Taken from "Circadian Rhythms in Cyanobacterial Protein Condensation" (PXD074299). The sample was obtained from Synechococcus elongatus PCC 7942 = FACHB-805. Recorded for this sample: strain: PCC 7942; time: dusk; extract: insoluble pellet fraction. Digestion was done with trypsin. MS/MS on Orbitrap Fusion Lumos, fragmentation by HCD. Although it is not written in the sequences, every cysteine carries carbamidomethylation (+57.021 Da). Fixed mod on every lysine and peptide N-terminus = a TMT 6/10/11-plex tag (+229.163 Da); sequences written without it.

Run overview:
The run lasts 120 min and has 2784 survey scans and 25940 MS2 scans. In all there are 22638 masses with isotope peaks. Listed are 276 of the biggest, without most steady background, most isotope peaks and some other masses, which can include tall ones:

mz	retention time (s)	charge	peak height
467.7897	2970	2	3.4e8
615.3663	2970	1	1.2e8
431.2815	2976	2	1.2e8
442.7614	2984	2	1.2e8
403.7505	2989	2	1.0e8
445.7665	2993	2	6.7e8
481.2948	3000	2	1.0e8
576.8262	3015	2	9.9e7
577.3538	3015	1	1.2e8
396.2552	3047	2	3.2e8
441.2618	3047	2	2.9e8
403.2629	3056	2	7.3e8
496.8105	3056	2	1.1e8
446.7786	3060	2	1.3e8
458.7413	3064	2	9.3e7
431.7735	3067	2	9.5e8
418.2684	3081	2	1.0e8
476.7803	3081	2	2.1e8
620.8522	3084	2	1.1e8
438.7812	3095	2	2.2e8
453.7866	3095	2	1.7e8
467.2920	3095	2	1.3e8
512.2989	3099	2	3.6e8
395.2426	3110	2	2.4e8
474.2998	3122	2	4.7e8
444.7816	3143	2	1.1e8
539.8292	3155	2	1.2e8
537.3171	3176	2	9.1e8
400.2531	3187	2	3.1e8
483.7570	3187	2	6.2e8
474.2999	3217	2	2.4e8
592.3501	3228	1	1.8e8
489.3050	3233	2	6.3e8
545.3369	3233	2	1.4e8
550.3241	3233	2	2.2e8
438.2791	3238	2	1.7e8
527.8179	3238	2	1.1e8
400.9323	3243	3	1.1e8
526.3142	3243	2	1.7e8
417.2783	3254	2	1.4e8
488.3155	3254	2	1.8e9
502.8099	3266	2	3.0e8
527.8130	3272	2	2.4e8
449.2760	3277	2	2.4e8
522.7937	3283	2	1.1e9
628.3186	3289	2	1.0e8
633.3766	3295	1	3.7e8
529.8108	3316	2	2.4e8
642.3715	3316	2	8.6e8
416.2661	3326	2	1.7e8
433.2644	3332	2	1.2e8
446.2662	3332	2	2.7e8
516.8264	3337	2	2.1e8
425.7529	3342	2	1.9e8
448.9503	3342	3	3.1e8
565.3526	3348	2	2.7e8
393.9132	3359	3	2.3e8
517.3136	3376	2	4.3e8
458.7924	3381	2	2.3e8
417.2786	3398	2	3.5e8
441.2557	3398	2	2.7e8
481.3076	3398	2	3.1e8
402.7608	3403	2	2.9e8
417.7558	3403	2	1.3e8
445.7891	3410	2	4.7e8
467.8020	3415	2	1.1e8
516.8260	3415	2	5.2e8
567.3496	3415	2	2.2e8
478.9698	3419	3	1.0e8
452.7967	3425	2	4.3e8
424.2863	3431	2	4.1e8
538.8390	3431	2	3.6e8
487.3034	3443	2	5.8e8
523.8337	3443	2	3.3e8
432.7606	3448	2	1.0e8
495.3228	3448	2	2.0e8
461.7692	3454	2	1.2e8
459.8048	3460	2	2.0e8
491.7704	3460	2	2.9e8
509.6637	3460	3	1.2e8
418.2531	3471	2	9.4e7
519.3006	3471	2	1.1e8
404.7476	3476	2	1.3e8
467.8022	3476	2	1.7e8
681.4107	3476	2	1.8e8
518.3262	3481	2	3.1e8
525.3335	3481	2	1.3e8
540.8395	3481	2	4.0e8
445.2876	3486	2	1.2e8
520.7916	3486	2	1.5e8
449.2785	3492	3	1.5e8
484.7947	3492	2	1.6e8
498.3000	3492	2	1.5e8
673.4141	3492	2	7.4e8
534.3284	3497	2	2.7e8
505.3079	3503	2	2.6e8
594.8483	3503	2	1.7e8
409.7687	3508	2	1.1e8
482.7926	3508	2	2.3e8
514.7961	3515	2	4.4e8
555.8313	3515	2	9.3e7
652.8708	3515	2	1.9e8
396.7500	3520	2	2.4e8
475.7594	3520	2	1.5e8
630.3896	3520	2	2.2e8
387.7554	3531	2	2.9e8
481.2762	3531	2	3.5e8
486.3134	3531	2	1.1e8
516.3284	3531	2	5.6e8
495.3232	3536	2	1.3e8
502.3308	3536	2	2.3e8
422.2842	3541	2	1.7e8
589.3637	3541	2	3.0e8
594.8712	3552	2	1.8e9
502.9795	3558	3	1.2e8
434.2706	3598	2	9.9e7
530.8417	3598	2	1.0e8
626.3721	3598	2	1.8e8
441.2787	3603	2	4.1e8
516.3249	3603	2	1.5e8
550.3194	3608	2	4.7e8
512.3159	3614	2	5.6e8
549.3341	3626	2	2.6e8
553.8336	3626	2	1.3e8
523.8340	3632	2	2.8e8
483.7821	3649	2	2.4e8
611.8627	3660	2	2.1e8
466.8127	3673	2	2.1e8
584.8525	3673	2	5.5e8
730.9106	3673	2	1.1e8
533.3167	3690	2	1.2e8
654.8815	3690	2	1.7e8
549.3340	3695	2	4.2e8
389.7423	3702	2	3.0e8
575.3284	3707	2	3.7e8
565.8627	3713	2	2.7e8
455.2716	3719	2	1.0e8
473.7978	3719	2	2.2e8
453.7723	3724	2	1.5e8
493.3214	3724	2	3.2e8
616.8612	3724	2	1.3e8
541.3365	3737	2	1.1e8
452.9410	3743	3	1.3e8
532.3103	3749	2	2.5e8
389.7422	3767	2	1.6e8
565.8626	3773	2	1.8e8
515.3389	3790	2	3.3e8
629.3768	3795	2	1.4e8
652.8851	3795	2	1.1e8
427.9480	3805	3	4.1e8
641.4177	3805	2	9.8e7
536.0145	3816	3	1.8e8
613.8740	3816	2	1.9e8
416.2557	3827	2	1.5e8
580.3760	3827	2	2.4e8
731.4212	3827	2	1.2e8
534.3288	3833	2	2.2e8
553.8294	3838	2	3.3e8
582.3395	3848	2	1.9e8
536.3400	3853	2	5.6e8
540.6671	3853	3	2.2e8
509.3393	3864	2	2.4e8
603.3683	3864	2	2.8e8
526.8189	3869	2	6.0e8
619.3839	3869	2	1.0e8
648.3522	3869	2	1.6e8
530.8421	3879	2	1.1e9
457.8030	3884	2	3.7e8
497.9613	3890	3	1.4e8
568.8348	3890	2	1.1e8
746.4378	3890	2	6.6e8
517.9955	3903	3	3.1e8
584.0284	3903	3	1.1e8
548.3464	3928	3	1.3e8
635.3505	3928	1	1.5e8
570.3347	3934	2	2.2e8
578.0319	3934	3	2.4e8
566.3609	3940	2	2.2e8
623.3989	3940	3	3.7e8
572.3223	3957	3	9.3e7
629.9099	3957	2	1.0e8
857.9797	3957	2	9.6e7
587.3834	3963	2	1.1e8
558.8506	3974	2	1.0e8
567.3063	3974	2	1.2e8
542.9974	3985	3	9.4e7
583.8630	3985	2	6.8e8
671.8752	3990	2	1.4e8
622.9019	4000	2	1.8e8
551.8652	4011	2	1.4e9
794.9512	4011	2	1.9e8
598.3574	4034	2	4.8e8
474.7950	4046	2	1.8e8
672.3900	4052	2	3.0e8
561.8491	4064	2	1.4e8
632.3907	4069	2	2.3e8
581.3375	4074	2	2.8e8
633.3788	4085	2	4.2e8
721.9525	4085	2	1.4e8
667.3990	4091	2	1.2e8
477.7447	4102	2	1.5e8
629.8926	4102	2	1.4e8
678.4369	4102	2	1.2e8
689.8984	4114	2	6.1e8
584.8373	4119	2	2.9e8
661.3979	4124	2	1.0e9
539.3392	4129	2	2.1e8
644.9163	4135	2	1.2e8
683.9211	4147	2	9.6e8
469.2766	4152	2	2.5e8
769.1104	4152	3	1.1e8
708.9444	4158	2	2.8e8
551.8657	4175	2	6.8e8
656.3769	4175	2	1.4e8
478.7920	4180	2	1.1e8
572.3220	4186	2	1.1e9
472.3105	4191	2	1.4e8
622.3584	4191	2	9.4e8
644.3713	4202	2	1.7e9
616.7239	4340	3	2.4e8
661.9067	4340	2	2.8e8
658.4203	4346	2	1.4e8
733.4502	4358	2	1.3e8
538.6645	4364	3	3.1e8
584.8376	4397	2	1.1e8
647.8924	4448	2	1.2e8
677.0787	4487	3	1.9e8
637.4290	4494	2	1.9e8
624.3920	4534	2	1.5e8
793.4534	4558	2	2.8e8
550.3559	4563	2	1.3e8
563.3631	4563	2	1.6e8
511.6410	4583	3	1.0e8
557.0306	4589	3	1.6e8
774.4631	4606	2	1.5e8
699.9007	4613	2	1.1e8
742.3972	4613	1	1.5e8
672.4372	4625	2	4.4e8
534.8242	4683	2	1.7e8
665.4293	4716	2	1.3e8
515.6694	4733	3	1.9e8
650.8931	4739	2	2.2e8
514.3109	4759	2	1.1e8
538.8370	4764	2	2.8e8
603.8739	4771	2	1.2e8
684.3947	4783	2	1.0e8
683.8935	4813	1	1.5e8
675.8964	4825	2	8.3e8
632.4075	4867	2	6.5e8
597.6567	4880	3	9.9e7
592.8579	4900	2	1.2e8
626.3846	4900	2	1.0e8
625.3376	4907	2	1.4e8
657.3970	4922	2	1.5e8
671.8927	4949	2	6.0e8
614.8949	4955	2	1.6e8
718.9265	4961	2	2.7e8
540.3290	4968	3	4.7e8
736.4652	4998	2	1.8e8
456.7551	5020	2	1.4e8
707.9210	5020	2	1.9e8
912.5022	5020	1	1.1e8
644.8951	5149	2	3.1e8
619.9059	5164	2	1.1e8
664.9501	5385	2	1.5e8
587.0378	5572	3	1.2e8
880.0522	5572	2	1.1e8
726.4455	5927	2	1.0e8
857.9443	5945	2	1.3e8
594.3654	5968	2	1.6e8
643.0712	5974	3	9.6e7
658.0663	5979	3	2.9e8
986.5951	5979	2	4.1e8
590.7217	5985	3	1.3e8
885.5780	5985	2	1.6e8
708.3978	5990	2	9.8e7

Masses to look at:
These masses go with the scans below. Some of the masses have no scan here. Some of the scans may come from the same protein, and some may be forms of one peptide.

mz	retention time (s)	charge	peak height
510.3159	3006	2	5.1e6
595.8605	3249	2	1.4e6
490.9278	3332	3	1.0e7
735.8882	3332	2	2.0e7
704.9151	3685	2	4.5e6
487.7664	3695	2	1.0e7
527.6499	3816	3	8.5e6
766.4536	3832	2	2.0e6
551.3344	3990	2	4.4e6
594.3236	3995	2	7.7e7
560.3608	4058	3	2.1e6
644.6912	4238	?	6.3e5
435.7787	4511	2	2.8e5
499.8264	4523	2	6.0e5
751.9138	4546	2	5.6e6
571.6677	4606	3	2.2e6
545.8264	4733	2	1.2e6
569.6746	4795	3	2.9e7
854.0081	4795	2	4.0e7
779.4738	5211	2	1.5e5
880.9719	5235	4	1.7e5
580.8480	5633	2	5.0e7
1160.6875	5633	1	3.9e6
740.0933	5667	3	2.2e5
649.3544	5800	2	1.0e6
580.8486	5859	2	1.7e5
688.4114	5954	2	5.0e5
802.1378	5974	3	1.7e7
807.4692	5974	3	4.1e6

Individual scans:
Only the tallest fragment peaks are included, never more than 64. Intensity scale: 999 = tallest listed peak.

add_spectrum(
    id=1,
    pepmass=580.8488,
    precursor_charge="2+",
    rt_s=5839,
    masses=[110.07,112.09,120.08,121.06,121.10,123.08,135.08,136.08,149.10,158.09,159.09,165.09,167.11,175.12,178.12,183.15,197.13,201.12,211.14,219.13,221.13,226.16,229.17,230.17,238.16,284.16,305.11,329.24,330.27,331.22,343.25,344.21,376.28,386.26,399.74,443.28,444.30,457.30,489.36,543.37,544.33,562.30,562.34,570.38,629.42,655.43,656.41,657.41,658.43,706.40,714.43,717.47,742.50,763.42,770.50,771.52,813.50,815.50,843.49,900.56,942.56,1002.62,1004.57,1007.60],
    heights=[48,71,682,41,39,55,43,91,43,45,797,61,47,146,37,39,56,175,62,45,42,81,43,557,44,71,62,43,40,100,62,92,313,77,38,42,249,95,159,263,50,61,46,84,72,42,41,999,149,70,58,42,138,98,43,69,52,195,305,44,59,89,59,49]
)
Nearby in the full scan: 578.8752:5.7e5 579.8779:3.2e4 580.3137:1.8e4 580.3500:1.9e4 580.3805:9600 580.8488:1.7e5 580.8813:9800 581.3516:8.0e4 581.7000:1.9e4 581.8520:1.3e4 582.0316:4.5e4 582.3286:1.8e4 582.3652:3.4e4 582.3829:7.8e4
Interpreted peaks: 219.13 [y2+ +LS]; 331.22 [b1+ +T]; 444.30 [b2+ +L]; 543.37 [b3+ +V]; 657.41 [b4+ +N]; 843.49 [b5+ +W]; 942.56 [b6+ +V]; 201.12 [y2-H2O+]; 629.42 [a4+]; 815.50 [a5+]; 159.09 [immonium W]; 230.17 [whole tag]
ID: TLVNWVLS
Confidence: 85%
Source protein: Probable cytosol aminopeptidase (pepA, O06865)

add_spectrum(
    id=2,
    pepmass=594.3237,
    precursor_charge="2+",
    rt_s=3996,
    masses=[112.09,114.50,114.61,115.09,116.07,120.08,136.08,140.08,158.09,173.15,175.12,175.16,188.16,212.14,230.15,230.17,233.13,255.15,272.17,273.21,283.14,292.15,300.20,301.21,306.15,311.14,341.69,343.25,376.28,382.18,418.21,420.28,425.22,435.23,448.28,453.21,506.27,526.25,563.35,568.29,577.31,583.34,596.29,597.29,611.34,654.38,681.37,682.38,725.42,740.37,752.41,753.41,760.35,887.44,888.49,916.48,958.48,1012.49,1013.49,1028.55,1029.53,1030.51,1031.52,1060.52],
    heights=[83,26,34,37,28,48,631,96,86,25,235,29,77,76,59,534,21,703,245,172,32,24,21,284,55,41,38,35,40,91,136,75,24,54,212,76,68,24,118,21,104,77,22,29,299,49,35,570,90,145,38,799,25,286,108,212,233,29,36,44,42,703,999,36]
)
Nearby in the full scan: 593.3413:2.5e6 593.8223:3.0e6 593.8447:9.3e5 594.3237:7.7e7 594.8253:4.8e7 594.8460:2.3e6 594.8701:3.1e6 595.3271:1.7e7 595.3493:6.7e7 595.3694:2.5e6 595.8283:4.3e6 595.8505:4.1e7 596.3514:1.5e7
Interpreted peaks: 175.12 [y1+ +R]; 272.17 [y2+ +P]; 435.23 [y3+ +Y]; 506.27 [y4+ +A]; 577.31 [y5+ +A]; 740.37 [y6+ +Y]; 887.44 [y7+ +F]; 301.21 [b1+ +A]; 448.28 [b2+ +F]; 611.34 [b3+ +Y]; 682.38 [b4+ +A]; 753.41 [b5+ +A]; 916.48 [b6+ +Y]; 158.09 [y1-NH3+]; 255.15 [y2-NH3+]; 418.21 [y3-NH3+]; 273.21 [a1+]; 420.28 [a2+]; 583.34 [a3+]; 654.38 [a4+]; 725.42 [a5+]; 888.49 [a6+]; 283.14 [internal FY-CO]; 306.15 [internal YAA]; 311.14 [internal FY]; 382.18 [internal FYA]; 453.21 [internal FYAA]; 112.09 [immonium R-NH3]; 120.08 [immonium F]; 136.08 [immonium Y]; 230.17 [whole tag]
ID: AFYAAYPR
Confidence: 99%
Source protein: Protein Thf1 (thf1, Q31MY4)

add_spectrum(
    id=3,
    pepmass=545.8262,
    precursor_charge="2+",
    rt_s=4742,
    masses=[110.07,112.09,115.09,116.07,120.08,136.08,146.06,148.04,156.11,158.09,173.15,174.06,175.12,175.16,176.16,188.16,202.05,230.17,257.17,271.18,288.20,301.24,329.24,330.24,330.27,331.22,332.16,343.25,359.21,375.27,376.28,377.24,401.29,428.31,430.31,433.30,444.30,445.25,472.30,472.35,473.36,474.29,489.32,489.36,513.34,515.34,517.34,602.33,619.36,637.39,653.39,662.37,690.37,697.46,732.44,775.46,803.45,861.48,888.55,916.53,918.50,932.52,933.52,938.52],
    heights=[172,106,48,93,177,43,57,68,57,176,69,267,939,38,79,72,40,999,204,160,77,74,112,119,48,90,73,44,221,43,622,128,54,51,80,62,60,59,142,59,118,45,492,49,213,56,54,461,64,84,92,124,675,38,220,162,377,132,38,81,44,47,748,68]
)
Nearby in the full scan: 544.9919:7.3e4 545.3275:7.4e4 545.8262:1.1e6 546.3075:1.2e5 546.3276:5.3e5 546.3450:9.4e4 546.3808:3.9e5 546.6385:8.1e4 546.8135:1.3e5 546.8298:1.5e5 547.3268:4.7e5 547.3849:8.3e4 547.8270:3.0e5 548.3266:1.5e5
Interpreted peaks: 175.12 [y1+ +R]; 288.20 [y2+ +L]; 377.24 [b1+ +F]; 619.36 [b3+ +LE]; 803.45 [b5+ +SP]; 158.09 [y1-NH3+]; 271.18 [y2-NH3+]; 775.46 [a5+]; 112.09 [immonium R-NH3]; 120.08 [immonium F]; 230.17 [whole tag]
ID: FLESPLR
Confidence: 80%
Source protein: DNA 3'-5' helicase (Synpcc7942_1157, Q31P32), if the peptide is right

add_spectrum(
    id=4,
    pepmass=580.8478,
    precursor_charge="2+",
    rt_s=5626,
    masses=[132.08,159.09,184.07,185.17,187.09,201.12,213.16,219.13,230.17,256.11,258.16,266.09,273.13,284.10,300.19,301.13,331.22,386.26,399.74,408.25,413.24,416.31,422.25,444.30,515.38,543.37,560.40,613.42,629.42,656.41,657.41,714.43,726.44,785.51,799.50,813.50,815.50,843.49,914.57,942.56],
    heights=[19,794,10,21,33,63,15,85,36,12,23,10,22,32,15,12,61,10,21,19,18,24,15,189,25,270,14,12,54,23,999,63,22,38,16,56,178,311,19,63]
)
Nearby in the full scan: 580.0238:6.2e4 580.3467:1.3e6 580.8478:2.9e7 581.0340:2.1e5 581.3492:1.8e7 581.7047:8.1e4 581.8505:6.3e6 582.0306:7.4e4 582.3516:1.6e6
The same precursor as scan 1, but 4 min earlier. Shared peaks include that scan's b1+, b2+, b3+, b4+, b5+, b6+ and y2+.
Interpreted peaks: 219.13 [y2+ +LS]; 331.22 [b1+ +T]; 444.30 [b2+ +L]; 543.37 [b3+ +V]; 657.41 [b4+ +N]; 843.49 [b5+ +W]; 942.56 [b6+ +V]; 201.12 [y2-H2O+]; 300.19 [y3-H2O+]; 416.31 [a2+]; 515.38 [a3+]; 629.42 [a4+]; 815.50 [a5+]; 914.57 [a6+]; 185.17 [internal LV-CO]; 213.16 [internal LV]; 273.13 [internal NW-CO]; 301.13 [internal NW]; 159.09 [immonium W]; 230.17 [whole tag]
ID: TLVNWVLS
Confidence: 85%
Source protein: Probable cytosol aminopeptidase (pepA, O06865)

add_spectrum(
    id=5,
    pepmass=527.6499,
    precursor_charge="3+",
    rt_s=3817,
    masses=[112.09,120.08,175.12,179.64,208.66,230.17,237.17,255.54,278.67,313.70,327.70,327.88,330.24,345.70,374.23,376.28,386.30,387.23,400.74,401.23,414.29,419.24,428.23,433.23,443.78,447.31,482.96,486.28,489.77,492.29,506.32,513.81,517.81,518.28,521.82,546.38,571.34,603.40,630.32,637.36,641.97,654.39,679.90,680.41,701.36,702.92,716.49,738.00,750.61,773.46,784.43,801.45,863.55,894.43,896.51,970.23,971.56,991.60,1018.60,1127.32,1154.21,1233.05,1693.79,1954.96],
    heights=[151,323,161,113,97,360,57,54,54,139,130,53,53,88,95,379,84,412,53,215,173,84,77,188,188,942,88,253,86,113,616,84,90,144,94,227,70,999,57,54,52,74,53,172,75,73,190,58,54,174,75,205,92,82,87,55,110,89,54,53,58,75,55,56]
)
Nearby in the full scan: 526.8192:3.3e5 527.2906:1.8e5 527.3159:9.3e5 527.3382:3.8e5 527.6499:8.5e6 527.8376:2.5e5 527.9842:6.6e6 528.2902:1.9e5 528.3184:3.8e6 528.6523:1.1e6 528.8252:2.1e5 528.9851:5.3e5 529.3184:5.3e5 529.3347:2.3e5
Interpreted peaks: 376.28 [y1+ +K]; 447.31 [y2+ +A]; 546.38 [y3+ +V]; 603.40 [y4+ +G]; 716.49 [y5+ +L]; 863.55 [y6+ +F]; 991.60 [y8+ +GA]; 433.23 [b6++]; 489.77 [b7++ +L]; 518.28 [b8++ +G]; 630.32 [b4-NH3+]; 654.39 [b5-CH4SO+]; 701.36 [b5-NH3+]; 801.45 [b6-CH4SO+]; 971.56 [b8-CH4SO+]; 506.32 [prec-CH4SO+++]; 112.09 [immonium R-NH3]; 120.08 [immonium F]; 230.17 [whole tag]
ID: RGM[Oxidation]GAFLGVAK
Confidence: 99%
Source protein: Probable cytosol aminopeptidase (pepA, O06865)

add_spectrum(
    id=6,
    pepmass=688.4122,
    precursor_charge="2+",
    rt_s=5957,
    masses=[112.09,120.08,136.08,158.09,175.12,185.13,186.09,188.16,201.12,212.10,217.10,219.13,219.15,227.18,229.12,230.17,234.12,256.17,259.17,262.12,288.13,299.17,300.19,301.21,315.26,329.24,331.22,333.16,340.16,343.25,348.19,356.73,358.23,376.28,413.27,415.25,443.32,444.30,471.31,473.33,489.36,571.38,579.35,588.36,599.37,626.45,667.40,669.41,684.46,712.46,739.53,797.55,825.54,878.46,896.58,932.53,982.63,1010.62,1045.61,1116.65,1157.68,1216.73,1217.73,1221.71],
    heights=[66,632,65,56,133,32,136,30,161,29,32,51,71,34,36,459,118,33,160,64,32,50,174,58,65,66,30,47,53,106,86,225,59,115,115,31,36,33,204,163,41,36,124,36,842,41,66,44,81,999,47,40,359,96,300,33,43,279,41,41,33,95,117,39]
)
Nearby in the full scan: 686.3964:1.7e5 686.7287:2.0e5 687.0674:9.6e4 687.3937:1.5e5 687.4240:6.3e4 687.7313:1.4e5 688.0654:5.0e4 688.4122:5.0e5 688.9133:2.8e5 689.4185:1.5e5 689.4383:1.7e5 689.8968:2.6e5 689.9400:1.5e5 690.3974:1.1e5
Interpreted peaks: 219.13 [y2+ +VT]; 301.21 [b1+ +A]; 358.23 [b2+ +G]; 471.31 [b3+ +L]; 599.37 [b4+ +Q]; 712.46 [b5+ +L]; 825.54 [b6+ +L]; 896.58 [b7+ +A]; 1010.62 [b8+ +N]; 1157.68 [b9+ +F]; 201.12 [y2-H2O+]; 348.19 [y3-H2O+]; 443.32 [a3+]; 571.38 [a4+]; 684.46 [a5+]; 797.55 [a6+]; 982.63 [a8+]; 158.09 [internal AN-CO]; 185.13 [internal LA]; 186.09 [internal AN]; 227.18 [internal LL]; 234.12 [internal NF-CO]; 262.12 [internal NF]; 299.17 [internal GLQ]; 333.16 [internal ANF]; 120.08 [immonium F]; 230.17 [whole tag]
ID: AGLQLLANFVT
Confidence: 99%
Source protein: Imidazole glycerol phosphate synthase subunit HisH (hisH, Q31N58)

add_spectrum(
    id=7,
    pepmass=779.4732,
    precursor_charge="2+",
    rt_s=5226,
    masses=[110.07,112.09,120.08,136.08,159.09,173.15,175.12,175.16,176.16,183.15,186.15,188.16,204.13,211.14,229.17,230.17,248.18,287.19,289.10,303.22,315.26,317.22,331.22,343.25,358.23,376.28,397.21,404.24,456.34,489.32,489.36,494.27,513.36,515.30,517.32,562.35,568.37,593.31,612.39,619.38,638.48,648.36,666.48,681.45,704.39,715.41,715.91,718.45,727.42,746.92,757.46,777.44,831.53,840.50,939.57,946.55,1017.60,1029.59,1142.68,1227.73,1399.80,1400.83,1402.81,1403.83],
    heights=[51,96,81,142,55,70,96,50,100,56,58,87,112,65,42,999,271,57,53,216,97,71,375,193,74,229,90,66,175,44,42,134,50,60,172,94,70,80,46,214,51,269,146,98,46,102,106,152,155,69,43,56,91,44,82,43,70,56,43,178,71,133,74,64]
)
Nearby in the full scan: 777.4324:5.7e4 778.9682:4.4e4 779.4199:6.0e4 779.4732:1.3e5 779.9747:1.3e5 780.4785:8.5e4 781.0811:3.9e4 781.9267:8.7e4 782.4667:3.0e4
Interpreted peaks: 376.28 [y1+ +K]; 562.35 [y2+ +W]; 619.38 [y3+ +G]; 718.45 [y4+ +V]; 831.53 [y5+ +I]; 946.55 [y6+ +N[Deamidated]]; 1017.60 [y7+ +A]; 1227.73 [y9+ +PL]; 331.22 [b1+ +T]; 612.39 [b4+ +PLA]; 727.42 [b5+ +N[Deamidated]]; 840.50 [b6+ +I]; 939.57 [b7+ +V]; 303.22 [a1+]; 513.36 [a3+]; 397.21 [internal PLAN[Deamidated]]; 159.09 [immonium W]; 230.17 [whole tag]
ID: TPLAN[Deamidated]IVGWK
Confidence: 99%
Source protein: Photosystem I P700 chlorophyll a apoprotein A2 (psaB, Q31LJ1)

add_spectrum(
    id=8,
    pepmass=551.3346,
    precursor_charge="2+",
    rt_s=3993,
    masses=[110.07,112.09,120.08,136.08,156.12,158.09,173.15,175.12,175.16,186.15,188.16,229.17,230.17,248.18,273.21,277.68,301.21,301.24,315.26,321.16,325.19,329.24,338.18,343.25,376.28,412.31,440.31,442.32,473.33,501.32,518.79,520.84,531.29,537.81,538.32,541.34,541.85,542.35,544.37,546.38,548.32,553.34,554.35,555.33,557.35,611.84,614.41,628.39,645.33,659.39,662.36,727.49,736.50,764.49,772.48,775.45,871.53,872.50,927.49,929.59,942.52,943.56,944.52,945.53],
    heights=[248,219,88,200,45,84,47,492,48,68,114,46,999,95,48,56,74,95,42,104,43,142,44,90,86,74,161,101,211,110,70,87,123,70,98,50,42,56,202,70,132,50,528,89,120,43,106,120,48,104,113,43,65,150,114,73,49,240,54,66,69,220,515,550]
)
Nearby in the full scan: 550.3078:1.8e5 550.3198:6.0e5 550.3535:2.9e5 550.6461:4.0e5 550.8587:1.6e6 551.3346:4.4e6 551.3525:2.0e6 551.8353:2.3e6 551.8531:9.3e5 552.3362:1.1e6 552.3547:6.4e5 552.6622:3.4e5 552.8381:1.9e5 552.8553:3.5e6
Interpreted peaks: 175.12 [y1+ +R]; 338.18 [y2+ +Y]; 548.32 [y4+ +PL]; 662.36 [y5+ +N]; 775.45 [y6+ +I]; 440.31 [b2+ +PI]; 554.35 [b3+ +N]; 764.49 [b5+ +PL]; 158.09 [y1-NH3+]; 321.16 [y2-NH3+]; 531.29 [y4-NH3+]; 645.33 [y5-NH3+]; 412.31 [a2+]; 736.50 [a5+]; 325.19 [internal INP]; 112.09 [immonium R-NH3]; 136.08 [immonium Y]; 230.17 [whole tag]
ID: PINPLYR
Confidence: 99%
Source protein: Protein Thf1 (thf1, Q31MY4)

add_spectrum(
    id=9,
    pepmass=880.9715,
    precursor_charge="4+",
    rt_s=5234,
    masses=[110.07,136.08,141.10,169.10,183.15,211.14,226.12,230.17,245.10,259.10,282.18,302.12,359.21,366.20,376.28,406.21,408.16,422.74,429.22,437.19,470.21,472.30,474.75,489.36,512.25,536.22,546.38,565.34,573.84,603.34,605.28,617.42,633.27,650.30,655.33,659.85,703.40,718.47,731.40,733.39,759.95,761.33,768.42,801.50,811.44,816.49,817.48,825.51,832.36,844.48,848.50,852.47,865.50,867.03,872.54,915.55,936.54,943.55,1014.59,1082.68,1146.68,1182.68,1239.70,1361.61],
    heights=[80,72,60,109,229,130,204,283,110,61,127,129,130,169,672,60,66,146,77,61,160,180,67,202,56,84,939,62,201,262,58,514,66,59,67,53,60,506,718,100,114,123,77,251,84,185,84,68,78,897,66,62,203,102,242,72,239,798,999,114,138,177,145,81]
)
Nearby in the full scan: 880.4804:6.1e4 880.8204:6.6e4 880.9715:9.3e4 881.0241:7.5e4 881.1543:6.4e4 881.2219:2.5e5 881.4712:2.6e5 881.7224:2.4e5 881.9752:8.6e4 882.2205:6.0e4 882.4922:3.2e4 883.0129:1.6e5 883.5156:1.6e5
Interpreted peaks: 376.28 [y1+ +K]; 489.36 [y2+ +I]; 546.38 [y3+ +G]; 617.42 [y4+ +A]; 718.47 [y5+ +T]; 865.50 [y6+ +M[Oxidation]]; 936.54 [y7+ +A]; 1146.68 [y9+ +PL]; 573.84 [y9++]; 359.21 [b1+ +E]; 472.30 [b2+ +I]; 603.34 [b3+ +M]; 731.40 [b4+ +Q]; 844.48 [b5+ +L]; 943.55 [b6+ +V]; 1014.59 [b7+ +A]; 1182.68 [b9+ +PA]; 1239.70 [b10+ +G]; 801.50 [y6-CH4SO+]; 872.54 [y7-CH4SO+]; 1082.68 [y9-CH4SO+]; 703.40 [a4+]; 816.49 [a5+]; 915.55 [a6+]; 141.10 [internal AP-CO]; 169.10 [internal AP]; 183.15 [internal PL-CO]; 211.14 [internal PL]; 226.12 [internal PAG]; 245.10 [internal PM[Oxidation]]; 259.10 [internal SGN]; 282.18 [internal PLA]; 302.12 [internal GPM[Oxidation]]; 408.16 [internal PM[Oxidation]Y]; 429.22 [internal PLAM[Oxidation]]; 470.21 [internal PAGPM[Oxidation]]; 536.22 [internal PM[Oxidation]YQ]; 633.27 [internal PAGPM[Oxidation]Y]; 136.08 [immonium Y]; 230.17 [whole tag]; 817.48 [a5+ 13C]
ID: EIMQLVAPAGPM[Oxidation]YQAGTLSGNPLAM[Oxidation]TAGIK
Confidence: 99%
Source protein: Glutamate-1-semialdehyde 2,1-aminomutase (hemL, Q31QJ2)

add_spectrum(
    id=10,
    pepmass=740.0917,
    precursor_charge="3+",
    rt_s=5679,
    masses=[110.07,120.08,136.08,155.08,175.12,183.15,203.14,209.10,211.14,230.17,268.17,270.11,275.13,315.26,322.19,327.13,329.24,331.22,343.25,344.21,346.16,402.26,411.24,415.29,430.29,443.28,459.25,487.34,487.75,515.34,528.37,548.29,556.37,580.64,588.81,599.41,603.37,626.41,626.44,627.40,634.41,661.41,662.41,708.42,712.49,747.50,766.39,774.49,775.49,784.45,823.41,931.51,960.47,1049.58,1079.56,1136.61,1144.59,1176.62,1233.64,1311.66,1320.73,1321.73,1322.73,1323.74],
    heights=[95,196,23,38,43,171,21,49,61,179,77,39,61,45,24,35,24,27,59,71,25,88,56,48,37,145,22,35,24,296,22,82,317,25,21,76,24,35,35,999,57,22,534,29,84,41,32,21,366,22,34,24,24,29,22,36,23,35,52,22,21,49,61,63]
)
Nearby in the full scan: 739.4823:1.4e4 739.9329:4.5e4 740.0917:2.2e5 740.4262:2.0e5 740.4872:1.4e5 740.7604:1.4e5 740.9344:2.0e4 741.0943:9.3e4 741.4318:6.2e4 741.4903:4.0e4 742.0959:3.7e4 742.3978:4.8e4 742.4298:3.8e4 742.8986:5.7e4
Interpreted peaks: 203.14 [y2+ +IA]; 411.24 [y4+ +HA]; 548.29 [y5+ +H]; 1079.56 [y10+]; 1176.62 [y11+ +P]; 588.81 [y11++]; 1233.64 [y12+ +G]; 331.22 [b1+ +T]; 402.26 [b2+ +A]; 515.34 [b3+ +L]; 662.41 [b4+ +F]; 775.49 [b5+ +L]; 487.34 [a3+]; 634.41 [a4+]; 747.50 [a5+]; 268.17 [internal PIG]; 270.11 [internal PGD]; 322.19 [internal HAI]; 327.13 [internal GPGD]; 346.16 [internal HHA]; 459.25 [internal HHAI]; 110.07 [immonium H]; 120.08 [immonium F]; 230.17 [whole tag]
ID: TALFLPIGPGDFLVHHAIA
Confidence: 99%
Source protein: Photosystem I P700 chlorophyll a apoprotein A2 (psaB, Q31LJ1)

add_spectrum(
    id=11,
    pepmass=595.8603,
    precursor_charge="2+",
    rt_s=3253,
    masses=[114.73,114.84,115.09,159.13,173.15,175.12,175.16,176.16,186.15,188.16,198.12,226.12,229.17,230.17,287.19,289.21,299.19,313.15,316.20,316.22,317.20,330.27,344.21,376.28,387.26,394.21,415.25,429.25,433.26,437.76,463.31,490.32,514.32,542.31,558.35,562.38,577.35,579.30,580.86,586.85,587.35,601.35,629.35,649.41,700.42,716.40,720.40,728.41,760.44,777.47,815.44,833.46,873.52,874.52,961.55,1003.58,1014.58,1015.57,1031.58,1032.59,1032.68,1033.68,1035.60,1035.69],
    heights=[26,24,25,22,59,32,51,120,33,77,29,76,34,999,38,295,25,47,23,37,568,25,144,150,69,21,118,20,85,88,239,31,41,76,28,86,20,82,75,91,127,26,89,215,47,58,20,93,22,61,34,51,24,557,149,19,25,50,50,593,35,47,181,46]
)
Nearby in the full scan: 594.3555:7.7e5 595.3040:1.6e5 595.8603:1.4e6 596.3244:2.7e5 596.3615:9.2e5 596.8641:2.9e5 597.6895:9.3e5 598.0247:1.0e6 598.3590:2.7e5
Interpreted peaks: 376.28 [y1+ +K]; 463.31 [y2+ +S]; 562.38 [y3+ +V]; 649.41 [y4+ +S]; 777.47 [y5+ +Q]; 874.52 [y6+ +P]; 437.76 [y6++]; 317.20 [b1+ +S]; 542.31 [b3+ +PQ]; 629.35 [b4+ +S]; 728.41 [b5+ +V]; 815.44 [b6+ +S]; 316.20 [y4-H2O++]; 760.44 [y5-NH3+]; 429.25 [y6-NH3++]; 289.21 [a1+]; 514.32 [a3+]; 601.35 [a4+]; 700.42 [a5+]; 586.85 [prec-H2O++]; 198.12 [internal PQ-CO]; 226.12 [internal PQ]; 313.15 [internal PQS]; 230.17 [whole tag]; 587.35 [prec-H2O++ 13C]
ID: SPQSVSK
Confidence: 99%
Source protein: Phospholipid/glycerol acyltransferase (Synpcc7942_1295, Q31NP4)

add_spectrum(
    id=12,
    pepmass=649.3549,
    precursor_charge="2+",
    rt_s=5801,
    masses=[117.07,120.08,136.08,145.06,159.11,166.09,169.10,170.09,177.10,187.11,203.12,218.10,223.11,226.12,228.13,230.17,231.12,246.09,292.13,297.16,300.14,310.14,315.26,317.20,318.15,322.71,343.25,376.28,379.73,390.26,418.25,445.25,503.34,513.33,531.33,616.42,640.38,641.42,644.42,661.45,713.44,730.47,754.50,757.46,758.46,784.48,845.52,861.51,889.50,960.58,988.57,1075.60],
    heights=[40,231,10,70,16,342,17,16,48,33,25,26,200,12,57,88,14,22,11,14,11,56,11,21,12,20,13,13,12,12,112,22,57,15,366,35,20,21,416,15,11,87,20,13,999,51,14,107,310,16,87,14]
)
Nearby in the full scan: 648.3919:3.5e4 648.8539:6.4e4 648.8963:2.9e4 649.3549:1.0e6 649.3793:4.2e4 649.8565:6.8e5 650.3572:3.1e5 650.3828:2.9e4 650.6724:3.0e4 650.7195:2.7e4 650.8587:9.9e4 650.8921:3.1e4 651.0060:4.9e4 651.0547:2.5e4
Interpreted peaks: 166.09 [y1+ +F]; 223.11 [y2+ +G]; 310.14 [y3+ +S]; 317.20 [b1+ +S]; 418.25 [b2+ +T]; 531.33 [b3+ +L]; 644.42 [b4+ +L]; 758.46 [b5+ +N]; 889.50 [b6+ +M]; 988.57 [b7+ +V]; 1075.60 [b8+ +S]; 292.13 [y3-H2O+]; 513.33 [b3-H2O+]; 390.26 [a2+]; 503.34 [a3+]; 616.42 [a4+]; 730.47 [a5+]; 861.51 [a6+]; 960.58 [a7+]; 117.07 [internal SG-CO]; 145.06 [internal SG]; 159.11 [internal VS-CO]; 169.10 [internal VS-H2O]; 187.11 [internal VS]; 203.12 [internal MV-CO]; 218.10 [internal NM-CO]; 228.13 [internal LN]; 231.12 [internal MV]; 246.09 [internal NM]; 300.14 [internal MVS-H2O]; 318.15 [internal MVS]; 120.08 [immonium F]; 230.17 [whole tag]
ID: STLLNMVSGF
Confidence: 99%
Source protein: Bicarbonate transport ATP-binding protein CmpD (cmpD, Q55108)

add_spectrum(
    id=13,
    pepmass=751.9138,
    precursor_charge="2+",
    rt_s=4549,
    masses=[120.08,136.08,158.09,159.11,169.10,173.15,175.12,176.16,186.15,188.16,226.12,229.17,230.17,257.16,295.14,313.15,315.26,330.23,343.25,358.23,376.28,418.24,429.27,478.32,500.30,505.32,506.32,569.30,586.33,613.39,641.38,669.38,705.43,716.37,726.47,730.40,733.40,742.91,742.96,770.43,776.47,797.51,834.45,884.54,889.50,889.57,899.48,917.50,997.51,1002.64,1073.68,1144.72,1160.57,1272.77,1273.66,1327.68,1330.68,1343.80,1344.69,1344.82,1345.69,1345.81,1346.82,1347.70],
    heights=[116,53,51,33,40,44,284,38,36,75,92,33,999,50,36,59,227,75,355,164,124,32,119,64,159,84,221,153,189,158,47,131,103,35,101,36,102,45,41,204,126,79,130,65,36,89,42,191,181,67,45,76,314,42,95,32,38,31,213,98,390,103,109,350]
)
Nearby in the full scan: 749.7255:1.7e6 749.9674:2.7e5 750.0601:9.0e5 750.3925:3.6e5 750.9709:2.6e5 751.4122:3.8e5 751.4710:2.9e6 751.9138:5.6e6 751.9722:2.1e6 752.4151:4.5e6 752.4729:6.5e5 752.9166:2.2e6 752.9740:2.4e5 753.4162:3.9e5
Interpreted peaks: 175.12 [y1+ +R]; 418.24 [y4+ +GSV]; 586.33 [y6+ +PA]; 733.40 [y7+ +F]; 834.45 [y8+ +T]; 997.51 [y9+ +Y]; 1160.57 [y10+ +Y]; 343.25 [b1+ +L]; 506.32 [b2+ +Y]; 669.38 [b3+ +Y]; 770.43 [b4+ +T]; 917.50 [b5+ +F]; 158.09 [y1-NH3+]; 257.16 [y2-NH3+]; 569.30 [y6-NH3+]; 716.37 [y7-NH3+]; 899.48 [b5-H2O+]; 315.26 [a1+]; 478.32 [a2+]; 641.38 [a3+]; 889.50 [a5+]; 742.91 [prec-H2O++]; 169.10 [internal PA]; 226.12 [internal PAG]; 313.15 [internal PAGS]; 120.08 [immonium F]; 136.08 [immonium Y]; 230.17 [whole tag]
ID: LYYTFPAGSVR
Confidence: 99%
Source protein: Probable porin major outer membrane protein (Synpcc7942_1607, Q9KHA8)
Probable co-eluting peptide: QAALLASIEK (2+), giving 376.28 [y1+]; 429.27 [b2+]; 500.30 [b3+]; 505.32 [y2+]; 613.39 [b4+]; 705.43 [y4+]; 726.47 [b5+]; 776.47 [y5+]; 797.51 [b6+]; 884.54 [b7+]; 889.57 [y6+]; 1002.64 [y7+]; 1073.68 [y8+]; 1144.72 [y9+]

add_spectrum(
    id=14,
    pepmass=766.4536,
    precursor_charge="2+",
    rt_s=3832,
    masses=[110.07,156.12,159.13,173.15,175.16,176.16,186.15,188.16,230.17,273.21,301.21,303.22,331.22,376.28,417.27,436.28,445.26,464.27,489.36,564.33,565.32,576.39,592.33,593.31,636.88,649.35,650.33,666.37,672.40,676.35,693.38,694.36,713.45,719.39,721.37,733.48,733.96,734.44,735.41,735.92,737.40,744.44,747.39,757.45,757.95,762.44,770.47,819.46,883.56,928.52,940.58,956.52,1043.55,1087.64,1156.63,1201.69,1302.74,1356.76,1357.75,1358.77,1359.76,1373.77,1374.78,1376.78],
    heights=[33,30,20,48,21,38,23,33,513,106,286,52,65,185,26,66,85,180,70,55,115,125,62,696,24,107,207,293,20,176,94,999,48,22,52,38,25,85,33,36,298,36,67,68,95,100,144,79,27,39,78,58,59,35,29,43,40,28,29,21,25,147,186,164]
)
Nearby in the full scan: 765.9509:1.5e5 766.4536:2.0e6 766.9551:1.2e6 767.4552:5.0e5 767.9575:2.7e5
Interpreted peaks: 376.28 [y1+ +K]; 489.36 [y2+ +I]; 576.39 [y3+ +S]; 713.45 [y4+ +H]; 770.47 [y5+ +G]; 883.56 [y6+ +I]; 940.58 [y7+ +G]; 1087.64 [y8+ +F]; 1201.69 [y9+ +N]; 331.22 [b1+ +T]; 445.26 [b2+ +N]; 592.33 [b3+ +F]; 649.35 [b4+ +G]; 762.44 [b5+ +I]; 819.46 [b6+ +G]; 956.52 [b7+ +H]; 1043.55 [b8+ +S]; 1156.63 [b9+ +I]; 303.22 [a1+]; 417.27 [a2+]; 564.33 [a3+]; 734.44 [a5+]; 928.52 [a7+]; 757.45 [prec-H2O++]; 757.95 [prec-NH3++]; 110.07 [immonium H]; 230.17 [whole tag]
ID: TNFGIGHSIK
Confidence: 99%
Source protein: Photosystem I P700 chlorophyll a apoprotein A2 (psaB, Q31LJ1)

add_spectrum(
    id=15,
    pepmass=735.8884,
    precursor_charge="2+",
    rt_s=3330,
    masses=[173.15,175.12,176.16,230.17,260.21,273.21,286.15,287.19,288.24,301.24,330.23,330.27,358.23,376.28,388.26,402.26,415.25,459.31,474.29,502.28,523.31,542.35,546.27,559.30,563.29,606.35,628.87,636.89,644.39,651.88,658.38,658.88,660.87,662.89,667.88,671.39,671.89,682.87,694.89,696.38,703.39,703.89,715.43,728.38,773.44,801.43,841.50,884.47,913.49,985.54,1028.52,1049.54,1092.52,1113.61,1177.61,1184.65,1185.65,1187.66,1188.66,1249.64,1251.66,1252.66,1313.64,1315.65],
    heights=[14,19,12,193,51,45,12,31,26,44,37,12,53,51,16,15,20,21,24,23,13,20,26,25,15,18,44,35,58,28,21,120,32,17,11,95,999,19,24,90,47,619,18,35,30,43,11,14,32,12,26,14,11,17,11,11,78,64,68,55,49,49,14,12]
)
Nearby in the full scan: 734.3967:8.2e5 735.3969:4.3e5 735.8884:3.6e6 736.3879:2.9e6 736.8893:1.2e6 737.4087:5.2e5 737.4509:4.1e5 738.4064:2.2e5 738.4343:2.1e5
Interpreted peaks: 376.28 [y1+ +K]; 523.31 [y2+ +M[Oxidation]]; 287.19 [b1+ +G]; 358.23 [b2+ +A]; 415.25 [b3+ +G]; 502.28 [b4+ +S]; 559.30 [b5+ +G]; 801.43 [b7+ +IE]; 459.31 [y2-CH4SO+]; 606.35 [y3-CH4SO+]; 1049.54 [y8-CH4SO+]; 884.47 [b8-CH4SO+]; 330.23 [a2+]; 474.29 [a4+]; 773.44 [a7+]; 703.89 [prec-CH4SO++]; 230.17 [whole tag]
ID: GAGSGIEM[Oxidation]M[Oxidation]K
Confidence: 90%
Source protein: Probable cytosol aminopeptidase (pepA, O06865)

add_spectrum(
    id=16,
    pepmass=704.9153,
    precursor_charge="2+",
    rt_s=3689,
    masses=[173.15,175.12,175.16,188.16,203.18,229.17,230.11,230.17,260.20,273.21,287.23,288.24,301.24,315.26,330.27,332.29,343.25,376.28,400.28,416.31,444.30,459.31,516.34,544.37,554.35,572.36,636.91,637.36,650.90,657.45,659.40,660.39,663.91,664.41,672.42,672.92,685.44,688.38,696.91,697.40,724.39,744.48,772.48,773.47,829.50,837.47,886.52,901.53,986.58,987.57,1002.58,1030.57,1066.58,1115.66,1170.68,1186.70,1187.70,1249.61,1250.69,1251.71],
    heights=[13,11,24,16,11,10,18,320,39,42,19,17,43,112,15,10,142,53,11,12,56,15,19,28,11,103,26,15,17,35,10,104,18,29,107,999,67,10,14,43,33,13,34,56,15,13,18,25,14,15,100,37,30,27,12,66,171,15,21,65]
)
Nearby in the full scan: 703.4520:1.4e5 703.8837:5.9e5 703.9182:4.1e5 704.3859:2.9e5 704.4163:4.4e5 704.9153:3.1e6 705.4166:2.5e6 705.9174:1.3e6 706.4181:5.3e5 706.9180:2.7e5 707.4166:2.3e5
Interpreted peaks: 376.28 [y1+ +K]; 637.36 [y4+ +GGM[Oxidation]]; 724.39 [y5+ +S]; 837.47 [y6+ +I]; 1066.58 [y8+ +TQ]; 343.25 [b1+ +I]; 444.30 [b2+ +T]; 572.36 [b3+ +Q]; 685.44 [b4+ +I]; 772.48 [b5+ +S]; 829.50 [b6+ +G]; 886.52 [b7+ +G]; 459.31 [y2-CH4SO+]; 516.34 [y3-CH4SO+]; 660.39 [y5-CH4SO+]; 773.47 [y6-CH4SO+]; 901.53 [y7-CH4SO+]; 1002.58 [y8-CH4SO+]; 554.35 [b3-H2O+]; 315.26 [a1+]; 416.31 [a2+]; 544.37 [a3+]; 657.45 [a4+]; 744.48 [a5+]; 672.92 [prec-CH4SO++]; 230.17 [whole tag]
ID: ITQISGGM[Oxidation]K
Confidence: 99%
Source protein: Bicarbonate transport ATP-binding protein CmpD (cmpD, Q55108)

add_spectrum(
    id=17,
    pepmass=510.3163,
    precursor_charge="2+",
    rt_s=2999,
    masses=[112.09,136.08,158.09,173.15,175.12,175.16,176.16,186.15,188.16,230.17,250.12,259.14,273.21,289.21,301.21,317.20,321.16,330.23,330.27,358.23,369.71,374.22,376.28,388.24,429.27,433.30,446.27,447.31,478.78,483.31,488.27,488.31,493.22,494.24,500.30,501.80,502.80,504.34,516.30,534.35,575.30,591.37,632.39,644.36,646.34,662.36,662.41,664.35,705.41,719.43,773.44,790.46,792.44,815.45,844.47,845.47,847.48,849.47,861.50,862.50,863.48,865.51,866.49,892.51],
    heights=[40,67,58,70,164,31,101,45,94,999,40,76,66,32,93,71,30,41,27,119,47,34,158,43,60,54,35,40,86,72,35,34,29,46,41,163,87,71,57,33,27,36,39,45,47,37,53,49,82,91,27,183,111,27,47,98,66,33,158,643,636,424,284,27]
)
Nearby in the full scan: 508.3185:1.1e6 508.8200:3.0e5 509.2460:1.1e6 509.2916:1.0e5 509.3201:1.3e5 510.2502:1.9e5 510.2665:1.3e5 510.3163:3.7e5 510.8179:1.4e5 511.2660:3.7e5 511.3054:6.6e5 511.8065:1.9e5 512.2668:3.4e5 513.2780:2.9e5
Interpreted peaks: 376.28 [y1+ +K]; 433.30 [y2+ +G]; 534.35 [y3+ +T]; 591.37 [y4+ +G]; 662.41 [y5+ +A]; 719.43 [y6+ +G]; 301.21 [b1+ +A]; 358.23 [b2+ +G]; 429.27 [b3+ +A]; 644.36 [b6+ +GTG]; 273.21 [a1+]; 330.23 [a2+]; 501.80 [prec-NH3++]; 230.17 [whole tag]
ID: AGAGTGK
Confidence: 90%
Source protein: DNA 3'-5' helicase (Synpcc7942_1157, Q31P32)

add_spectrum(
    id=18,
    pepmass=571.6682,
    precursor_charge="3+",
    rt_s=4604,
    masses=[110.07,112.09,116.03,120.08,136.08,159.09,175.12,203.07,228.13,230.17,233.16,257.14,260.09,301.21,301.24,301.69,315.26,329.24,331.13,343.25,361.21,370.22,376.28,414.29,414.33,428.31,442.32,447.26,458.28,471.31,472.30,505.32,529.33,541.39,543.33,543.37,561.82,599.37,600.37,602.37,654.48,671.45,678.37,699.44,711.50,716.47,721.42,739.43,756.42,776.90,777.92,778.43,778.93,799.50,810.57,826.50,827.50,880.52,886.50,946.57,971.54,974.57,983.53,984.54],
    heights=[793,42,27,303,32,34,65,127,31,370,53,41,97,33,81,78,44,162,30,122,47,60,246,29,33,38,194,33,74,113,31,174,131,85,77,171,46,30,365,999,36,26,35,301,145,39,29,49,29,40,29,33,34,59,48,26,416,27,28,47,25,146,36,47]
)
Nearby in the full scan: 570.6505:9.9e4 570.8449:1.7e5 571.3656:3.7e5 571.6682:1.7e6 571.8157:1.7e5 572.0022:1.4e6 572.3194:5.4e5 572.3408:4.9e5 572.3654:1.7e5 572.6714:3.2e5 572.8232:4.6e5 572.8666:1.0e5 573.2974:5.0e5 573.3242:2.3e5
Interpreted peaks: 376.28 [y1+ +K]; 505.32 [y2+ +E]; 602.37 [y3+ +P]; 301.69 [y3++]; 739.43 [y4+ +H]; 370.22 [y4++]; 886.50 [y5+ +F]; 343.25 [b1+ +L]; 529.33 [b2+ +W]; 600.37 [b3+ +A]; 699.44 [b4+ +V]; 827.50 [b5+ +Q]; 974.57 [b6+ +F]; 721.42 [y4-H2O+]; 361.21 [y4-H2O++]; 315.26 [a1+]; 671.45 [a4+]; 799.50 [a5+]; 946.57 [a6+]; 228.13 [internal VQ]; 110.07 [immonium H]; 120.08 [immonium F]; 159.09 [immonium W]; 230.17 [whole tag]
ID: LWAVQFHPEK
Confidence: 99%
Source protein: Imidazole glycerol phosphate synthase subunit HisH (hisH, Q31N58)

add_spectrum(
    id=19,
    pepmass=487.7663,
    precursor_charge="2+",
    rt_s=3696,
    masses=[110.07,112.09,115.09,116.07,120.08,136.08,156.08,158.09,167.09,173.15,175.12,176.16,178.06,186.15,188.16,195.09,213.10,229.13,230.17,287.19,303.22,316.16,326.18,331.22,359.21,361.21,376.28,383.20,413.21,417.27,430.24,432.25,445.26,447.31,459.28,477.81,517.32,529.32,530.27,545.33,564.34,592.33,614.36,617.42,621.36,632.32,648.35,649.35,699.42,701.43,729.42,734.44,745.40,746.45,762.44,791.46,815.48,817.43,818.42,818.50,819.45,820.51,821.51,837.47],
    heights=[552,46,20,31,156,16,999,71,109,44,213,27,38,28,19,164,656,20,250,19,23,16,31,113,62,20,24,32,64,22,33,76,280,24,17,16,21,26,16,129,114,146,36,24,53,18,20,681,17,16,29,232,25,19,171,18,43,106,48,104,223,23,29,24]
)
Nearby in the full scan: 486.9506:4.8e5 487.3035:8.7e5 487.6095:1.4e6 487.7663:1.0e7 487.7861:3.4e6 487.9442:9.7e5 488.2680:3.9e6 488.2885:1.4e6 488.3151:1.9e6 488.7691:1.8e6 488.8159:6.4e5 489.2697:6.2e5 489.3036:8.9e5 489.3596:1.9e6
Compared with scan 14, this peptide measures about 557.37 Da lighter. Recurring here: that scan's b1+, b2+, b3+, b4+, b5+ and b6+. Shifted by that mass: scan 14's y4+ to 156.08 (y1+ here), y5+ to 213.10 (y2+ here), y6+ to 326.18 (y3+ here), y7+ to 383.20 (y4+ here), y8+ to 530.27 (y5+ here).
Interpreted peaks: 156.08 [y1+ +H]; 213.10 [y2+ +G]; 326.18 [y3+ +I]; 383.20 [y4+ +G]; 530.27 [y5+ +F]; 331.22 [b1+ +T]; 445.26 [b2+ +N]; 592.33 [b3+ +F]; 649.35 [b4+ +G]; 762.44 [b5+ +I]; 819.45 [b6+ +G]; 195.09 [y2-H2O+]; 745.40 [b5-NH3+]; 303.22 [a1+]; 417.27 [a2+]; 564.34 [a3+]; 621.36 [a4+]; 734.44 [a5+]; 791.46 [a6+]; 110.07 [immonium H]; 120.08 [immonium F]; 230.17 [whole tag]
ID: TNFGIGH
Confidence: 99%
Source protein: Photosystem I P700 chlorophyll a apoprotein A2 (psaB, Q31LJ1)

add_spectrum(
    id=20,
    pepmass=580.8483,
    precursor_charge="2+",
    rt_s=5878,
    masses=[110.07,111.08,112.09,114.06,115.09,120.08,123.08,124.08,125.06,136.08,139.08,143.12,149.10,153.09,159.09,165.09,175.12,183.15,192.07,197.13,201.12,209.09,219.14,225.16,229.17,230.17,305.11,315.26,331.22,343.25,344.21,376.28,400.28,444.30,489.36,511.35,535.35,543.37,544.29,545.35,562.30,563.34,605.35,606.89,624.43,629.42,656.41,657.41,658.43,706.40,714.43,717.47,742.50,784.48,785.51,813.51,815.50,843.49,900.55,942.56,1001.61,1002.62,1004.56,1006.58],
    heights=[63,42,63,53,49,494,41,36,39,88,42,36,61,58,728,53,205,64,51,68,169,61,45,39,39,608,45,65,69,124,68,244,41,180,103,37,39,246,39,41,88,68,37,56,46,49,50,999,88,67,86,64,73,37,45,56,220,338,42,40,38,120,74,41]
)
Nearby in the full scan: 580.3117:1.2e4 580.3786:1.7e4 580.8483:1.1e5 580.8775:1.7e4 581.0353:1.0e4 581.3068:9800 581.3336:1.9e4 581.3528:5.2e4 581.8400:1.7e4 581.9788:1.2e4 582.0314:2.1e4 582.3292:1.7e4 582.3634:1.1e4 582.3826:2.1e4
Same precursor as scan 1. Recurring here: that scan's b1+, b2+, b3+, b4+, b5+, b6+ and y2+.
Interpreted peaks: 219.14 [y2+ +LS]; 331.22 [b1+ +T]; 444.30 [b2+ +L]; 543.37 [b3+ +V]; 657.41 [b4+ +N]; 843.49 [b5+ +W]; 942.56 [b6+ +V]; 201.12 [y2-H2O+]; 629.42 [a4+]; 815.50 [a5+]; 159.09 [immonium W]; 230.17 [whole tag]
ID: TLVNWVLS
Confidence: 90%
Source protein: Probable cytosol aminopeptidase (pepA, O06865)

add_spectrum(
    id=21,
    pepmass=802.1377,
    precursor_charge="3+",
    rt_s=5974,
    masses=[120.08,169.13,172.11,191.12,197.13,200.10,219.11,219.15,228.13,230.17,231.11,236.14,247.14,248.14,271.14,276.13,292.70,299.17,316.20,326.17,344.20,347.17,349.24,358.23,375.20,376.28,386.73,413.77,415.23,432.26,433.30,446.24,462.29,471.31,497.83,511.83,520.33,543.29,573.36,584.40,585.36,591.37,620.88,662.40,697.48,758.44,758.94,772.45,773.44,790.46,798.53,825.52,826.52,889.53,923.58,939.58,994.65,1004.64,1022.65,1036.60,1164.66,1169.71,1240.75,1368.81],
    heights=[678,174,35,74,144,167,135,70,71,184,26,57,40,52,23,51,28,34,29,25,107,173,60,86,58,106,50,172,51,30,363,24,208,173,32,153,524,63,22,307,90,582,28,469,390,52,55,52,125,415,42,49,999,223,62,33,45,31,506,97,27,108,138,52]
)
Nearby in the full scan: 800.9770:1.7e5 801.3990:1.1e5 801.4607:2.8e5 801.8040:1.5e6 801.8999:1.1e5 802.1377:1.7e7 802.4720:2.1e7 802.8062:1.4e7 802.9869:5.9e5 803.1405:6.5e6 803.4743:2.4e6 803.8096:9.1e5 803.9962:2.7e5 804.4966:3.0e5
Interpreted peaks: 376.28 [y1+ +K]; 433.30 [y2+ +G]; 520.33 [y3+ +S]; 591.37 [y4+ +A]; 662.40 [y5+ +A]; 790.46 [y6+ +Q]; 889.53 [y7+ +V]; 1036.60 [y8+ +F]; 1164.66 [y9+ +Q]; 358.23 [b1+ +Q]; 471.31 [b2+ +I]; 584.40 [b3+ +L]; 697.48 [b4+ +I]; 826.52 [b5+ +E]; 923.58 [b6+ +P]; 1022.65 [b7+ +V]; 1169.71 [b8+ +F]; 1240.75 [b9+ +A]; 1368.81 [b10+ +Q]; 573.36 [y4-H2O+]; 772.45 [y6-H2O+]; 773.44 [y6-NH3+]; 386.73 [y6-H2O++]; 1004.64 [b7-H2O+]; 798.53 [a5+]; 994.65 [a7+]; 169.13 [internal PV-CO]; 172.11 [internal AQ-CO]; 191.12 [internal FA-CO]; 197.13 [internal PV]; 200.10 [internal AQ]; 219.11 [internal FA]; 219.15 [internal VF-CO]; 228.13 [internal VQ]; 247.14 [internal VF]; 248.14 [internal QF-CO]; 271.14 [internal QAA]; 276.13 [internal QF]; 299.17 [internal VQA]; 326.17 [internal EPV]; 344.20 [internal PVF]; 347.17 [internal FAQ]; 375.20 [internal QFV]; 415.23 [internal PVFA]; 446.24 [internal VFAQ]; 543.29 [internal PVFAQ]; 120.08 [immonium F]; 230.17 [whole tag]
ID: QILIEPVFAQFVQAASGK
Confidence: 99%
Source protein: Photosystem I P700 chlorophyll a apoprotein A2 (psaB, Q31LJ1)

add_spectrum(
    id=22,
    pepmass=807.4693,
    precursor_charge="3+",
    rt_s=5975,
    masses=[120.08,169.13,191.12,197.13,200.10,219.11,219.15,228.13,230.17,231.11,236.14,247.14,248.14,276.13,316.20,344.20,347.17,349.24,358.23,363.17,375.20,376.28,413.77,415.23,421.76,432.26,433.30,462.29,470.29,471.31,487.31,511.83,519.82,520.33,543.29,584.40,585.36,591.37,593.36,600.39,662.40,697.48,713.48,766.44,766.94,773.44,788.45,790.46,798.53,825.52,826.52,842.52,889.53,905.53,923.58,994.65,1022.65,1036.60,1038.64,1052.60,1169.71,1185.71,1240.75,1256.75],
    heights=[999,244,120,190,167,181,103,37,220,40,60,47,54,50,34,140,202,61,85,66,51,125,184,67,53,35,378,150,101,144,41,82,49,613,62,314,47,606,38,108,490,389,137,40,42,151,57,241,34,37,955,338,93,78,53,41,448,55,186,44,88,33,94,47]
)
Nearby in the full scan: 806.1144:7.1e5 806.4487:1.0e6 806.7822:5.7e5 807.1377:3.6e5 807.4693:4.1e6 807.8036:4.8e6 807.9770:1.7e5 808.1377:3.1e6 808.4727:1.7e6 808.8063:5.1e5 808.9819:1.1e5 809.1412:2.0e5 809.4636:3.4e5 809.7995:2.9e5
Interpreted peaks: none
ID: no peptide assigned

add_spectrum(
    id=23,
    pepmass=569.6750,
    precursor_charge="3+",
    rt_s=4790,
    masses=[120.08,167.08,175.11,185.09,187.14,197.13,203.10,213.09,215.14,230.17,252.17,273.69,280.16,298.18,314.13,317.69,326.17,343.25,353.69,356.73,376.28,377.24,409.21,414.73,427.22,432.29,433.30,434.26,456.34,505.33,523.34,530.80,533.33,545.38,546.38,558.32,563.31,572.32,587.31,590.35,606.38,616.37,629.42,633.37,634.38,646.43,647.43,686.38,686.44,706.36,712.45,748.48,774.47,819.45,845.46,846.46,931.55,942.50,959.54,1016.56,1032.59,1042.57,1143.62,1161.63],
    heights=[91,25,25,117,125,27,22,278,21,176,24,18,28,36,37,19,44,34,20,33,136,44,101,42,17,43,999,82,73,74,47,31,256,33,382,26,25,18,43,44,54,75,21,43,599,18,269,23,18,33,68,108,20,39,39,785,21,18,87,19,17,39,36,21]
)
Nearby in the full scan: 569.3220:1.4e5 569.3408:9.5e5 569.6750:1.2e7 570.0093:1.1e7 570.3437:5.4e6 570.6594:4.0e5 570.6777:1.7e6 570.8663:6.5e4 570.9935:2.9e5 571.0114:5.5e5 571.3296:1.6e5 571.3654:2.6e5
Interpreted peaks: 376.28 [y1+ +K]; 433.30 [y2+ +G]; 546.38 [y3+ +L]; 273.69 [y3++]; 647.43 [y4+ +T]; 748.48 [y5+ +T]; 377.24 [b1+ +F]; 434.26 [b2+ +G]; 533.33 [b3+ +V]; 634.38 [b4+ +T]; 846.46 [b6+ +PD]; 959.54 [b7+ +L]; 1161.63 [b9+ +TT]; 629.42 [y4-H2O+]; 616.37 [b4-H2O+]; 1042.57 [b8-H2O+]; 1143.62 [b9-H2O+]; 505.33 [a3+]; 606.38 [a4+]; 931.55 [a7+]; 175.11 [internal TT-CO]; 185.09 [internal PD-CO]; 187.14 [internal LT-CO]; 197.13 [internal LT-H2O]; 203.10 [internal TT]; 213.09 [internal PD]; 215.14 [internal LT]; 280.16 [internal VTP-H2O]; 298.18 [internal VTP]; 314.13 [internal TPD]; 326.17 [internal PDL]; 427.22 [internal TPDL]; 120.08 [immonium F]; 230.17 [whole tag]
ID: FGVTPDLTTLGK
Confidence: 99%
Source protein: Glutamate-1-semialdehyde 2,1-aminomutase (hemL, Q31QJ2)

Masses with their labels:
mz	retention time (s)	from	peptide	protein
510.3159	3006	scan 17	AGAGTGK	DNA 3'-5' helicase (Q31P32)
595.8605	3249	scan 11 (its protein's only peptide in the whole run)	SPQSVSK	Phospholipid/glycerol acyltransferase (Q31NP4) (rests on one peptide)
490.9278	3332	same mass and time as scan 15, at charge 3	GAGSGIEM[Oxidation]M[Oxidation]K	pepA
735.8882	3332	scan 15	GAGSGIEM[Oxidation]M[Oxidation]K	pepA
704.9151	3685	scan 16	ITQISGGM[Oxidation]K	cmpD
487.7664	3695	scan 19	TNFGIGH	psaB
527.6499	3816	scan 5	RGM[Oxidation]GAFLGVAK	pepA
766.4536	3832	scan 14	TNFGIGHSIK	psaB
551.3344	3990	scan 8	PINPLYR	thf1
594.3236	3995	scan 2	AFYAAYPR	thf1
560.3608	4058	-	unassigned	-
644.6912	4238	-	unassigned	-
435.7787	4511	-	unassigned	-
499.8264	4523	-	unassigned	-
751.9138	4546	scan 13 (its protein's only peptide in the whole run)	LYYTFPAGSVR	Probable porin major outer membrane protein (Q9KHA8) (rests on one peptide)
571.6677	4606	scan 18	LWAVQFHPEK	hisH
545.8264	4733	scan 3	FLESPLR (uncertain)	DNA 3'-5' helicase (Q31P32), if the peptide is right
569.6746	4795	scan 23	FGVTPDLTTLGK	hemL
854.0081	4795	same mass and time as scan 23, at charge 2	FGVTPDLTTLGK	hemL
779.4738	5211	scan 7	TPLAN[Deamidated]IVGWK	psaB
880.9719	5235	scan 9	EIMQLVAPAGPM[Oxidation]YQAGTLSGNPLAM[Oxidation]TAGIK	hemL
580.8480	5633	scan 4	TLVNWVLS	pepA
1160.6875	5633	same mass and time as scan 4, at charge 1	TLVNWVLS	pepA
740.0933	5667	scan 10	TALFLPIGPGDFLVHHAIA	psaB
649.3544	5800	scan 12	STLLNMVSGF	cmpD
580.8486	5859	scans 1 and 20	TLVNWVLS	pepA
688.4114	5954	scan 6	AGLQLLANFVT	hisH
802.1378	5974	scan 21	QILIEPVFAQFVQAASGK	psaB
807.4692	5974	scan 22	unassigned	-

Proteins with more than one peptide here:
- Scans 1, 4, 5, 15 and 20: 3 peptides of Probable cytosol aminopeptidase (pepA, O06865). These scans cover residues 218-228, 269-278 and 479-486 of its 486 residues.
- Scans 2 and 8: 2 peptides of Protein Thf1 (thf1, Q31MY4). These scans cover residues 13-27 of its 254 residues.
- Scans 6 and 18: 2 peptides of Imidazole glycerol phosphate synthase subunit HisH (hisH, Q31N58). These scans cover residues 183-192 and 196-206 of its 217 residues.
- Scans 7, 10, 14, 19 and 21: 5 peptides of Photosystem I P700 chlorophyll a apoprotein A2 (psaB, Q31LJ1). These scans cover residues 293-302, 452-469, 506-524 and 685-694 of its 734 residues.
- Scans 9 and 23: 2 peptides of Glutamate-1-semialdehyde 2,1-aminomutase (hemL, Q31QJ2). These scans cover residues 262-273 and 289-318 of its 433 residues.
- Scans 12 and 16: 2 peptides of Bicarbonate transport ATP-binding protein CmpD (cmpD, Q55108). These scans cover residues 64-73 and 151-159 of its 278 residues.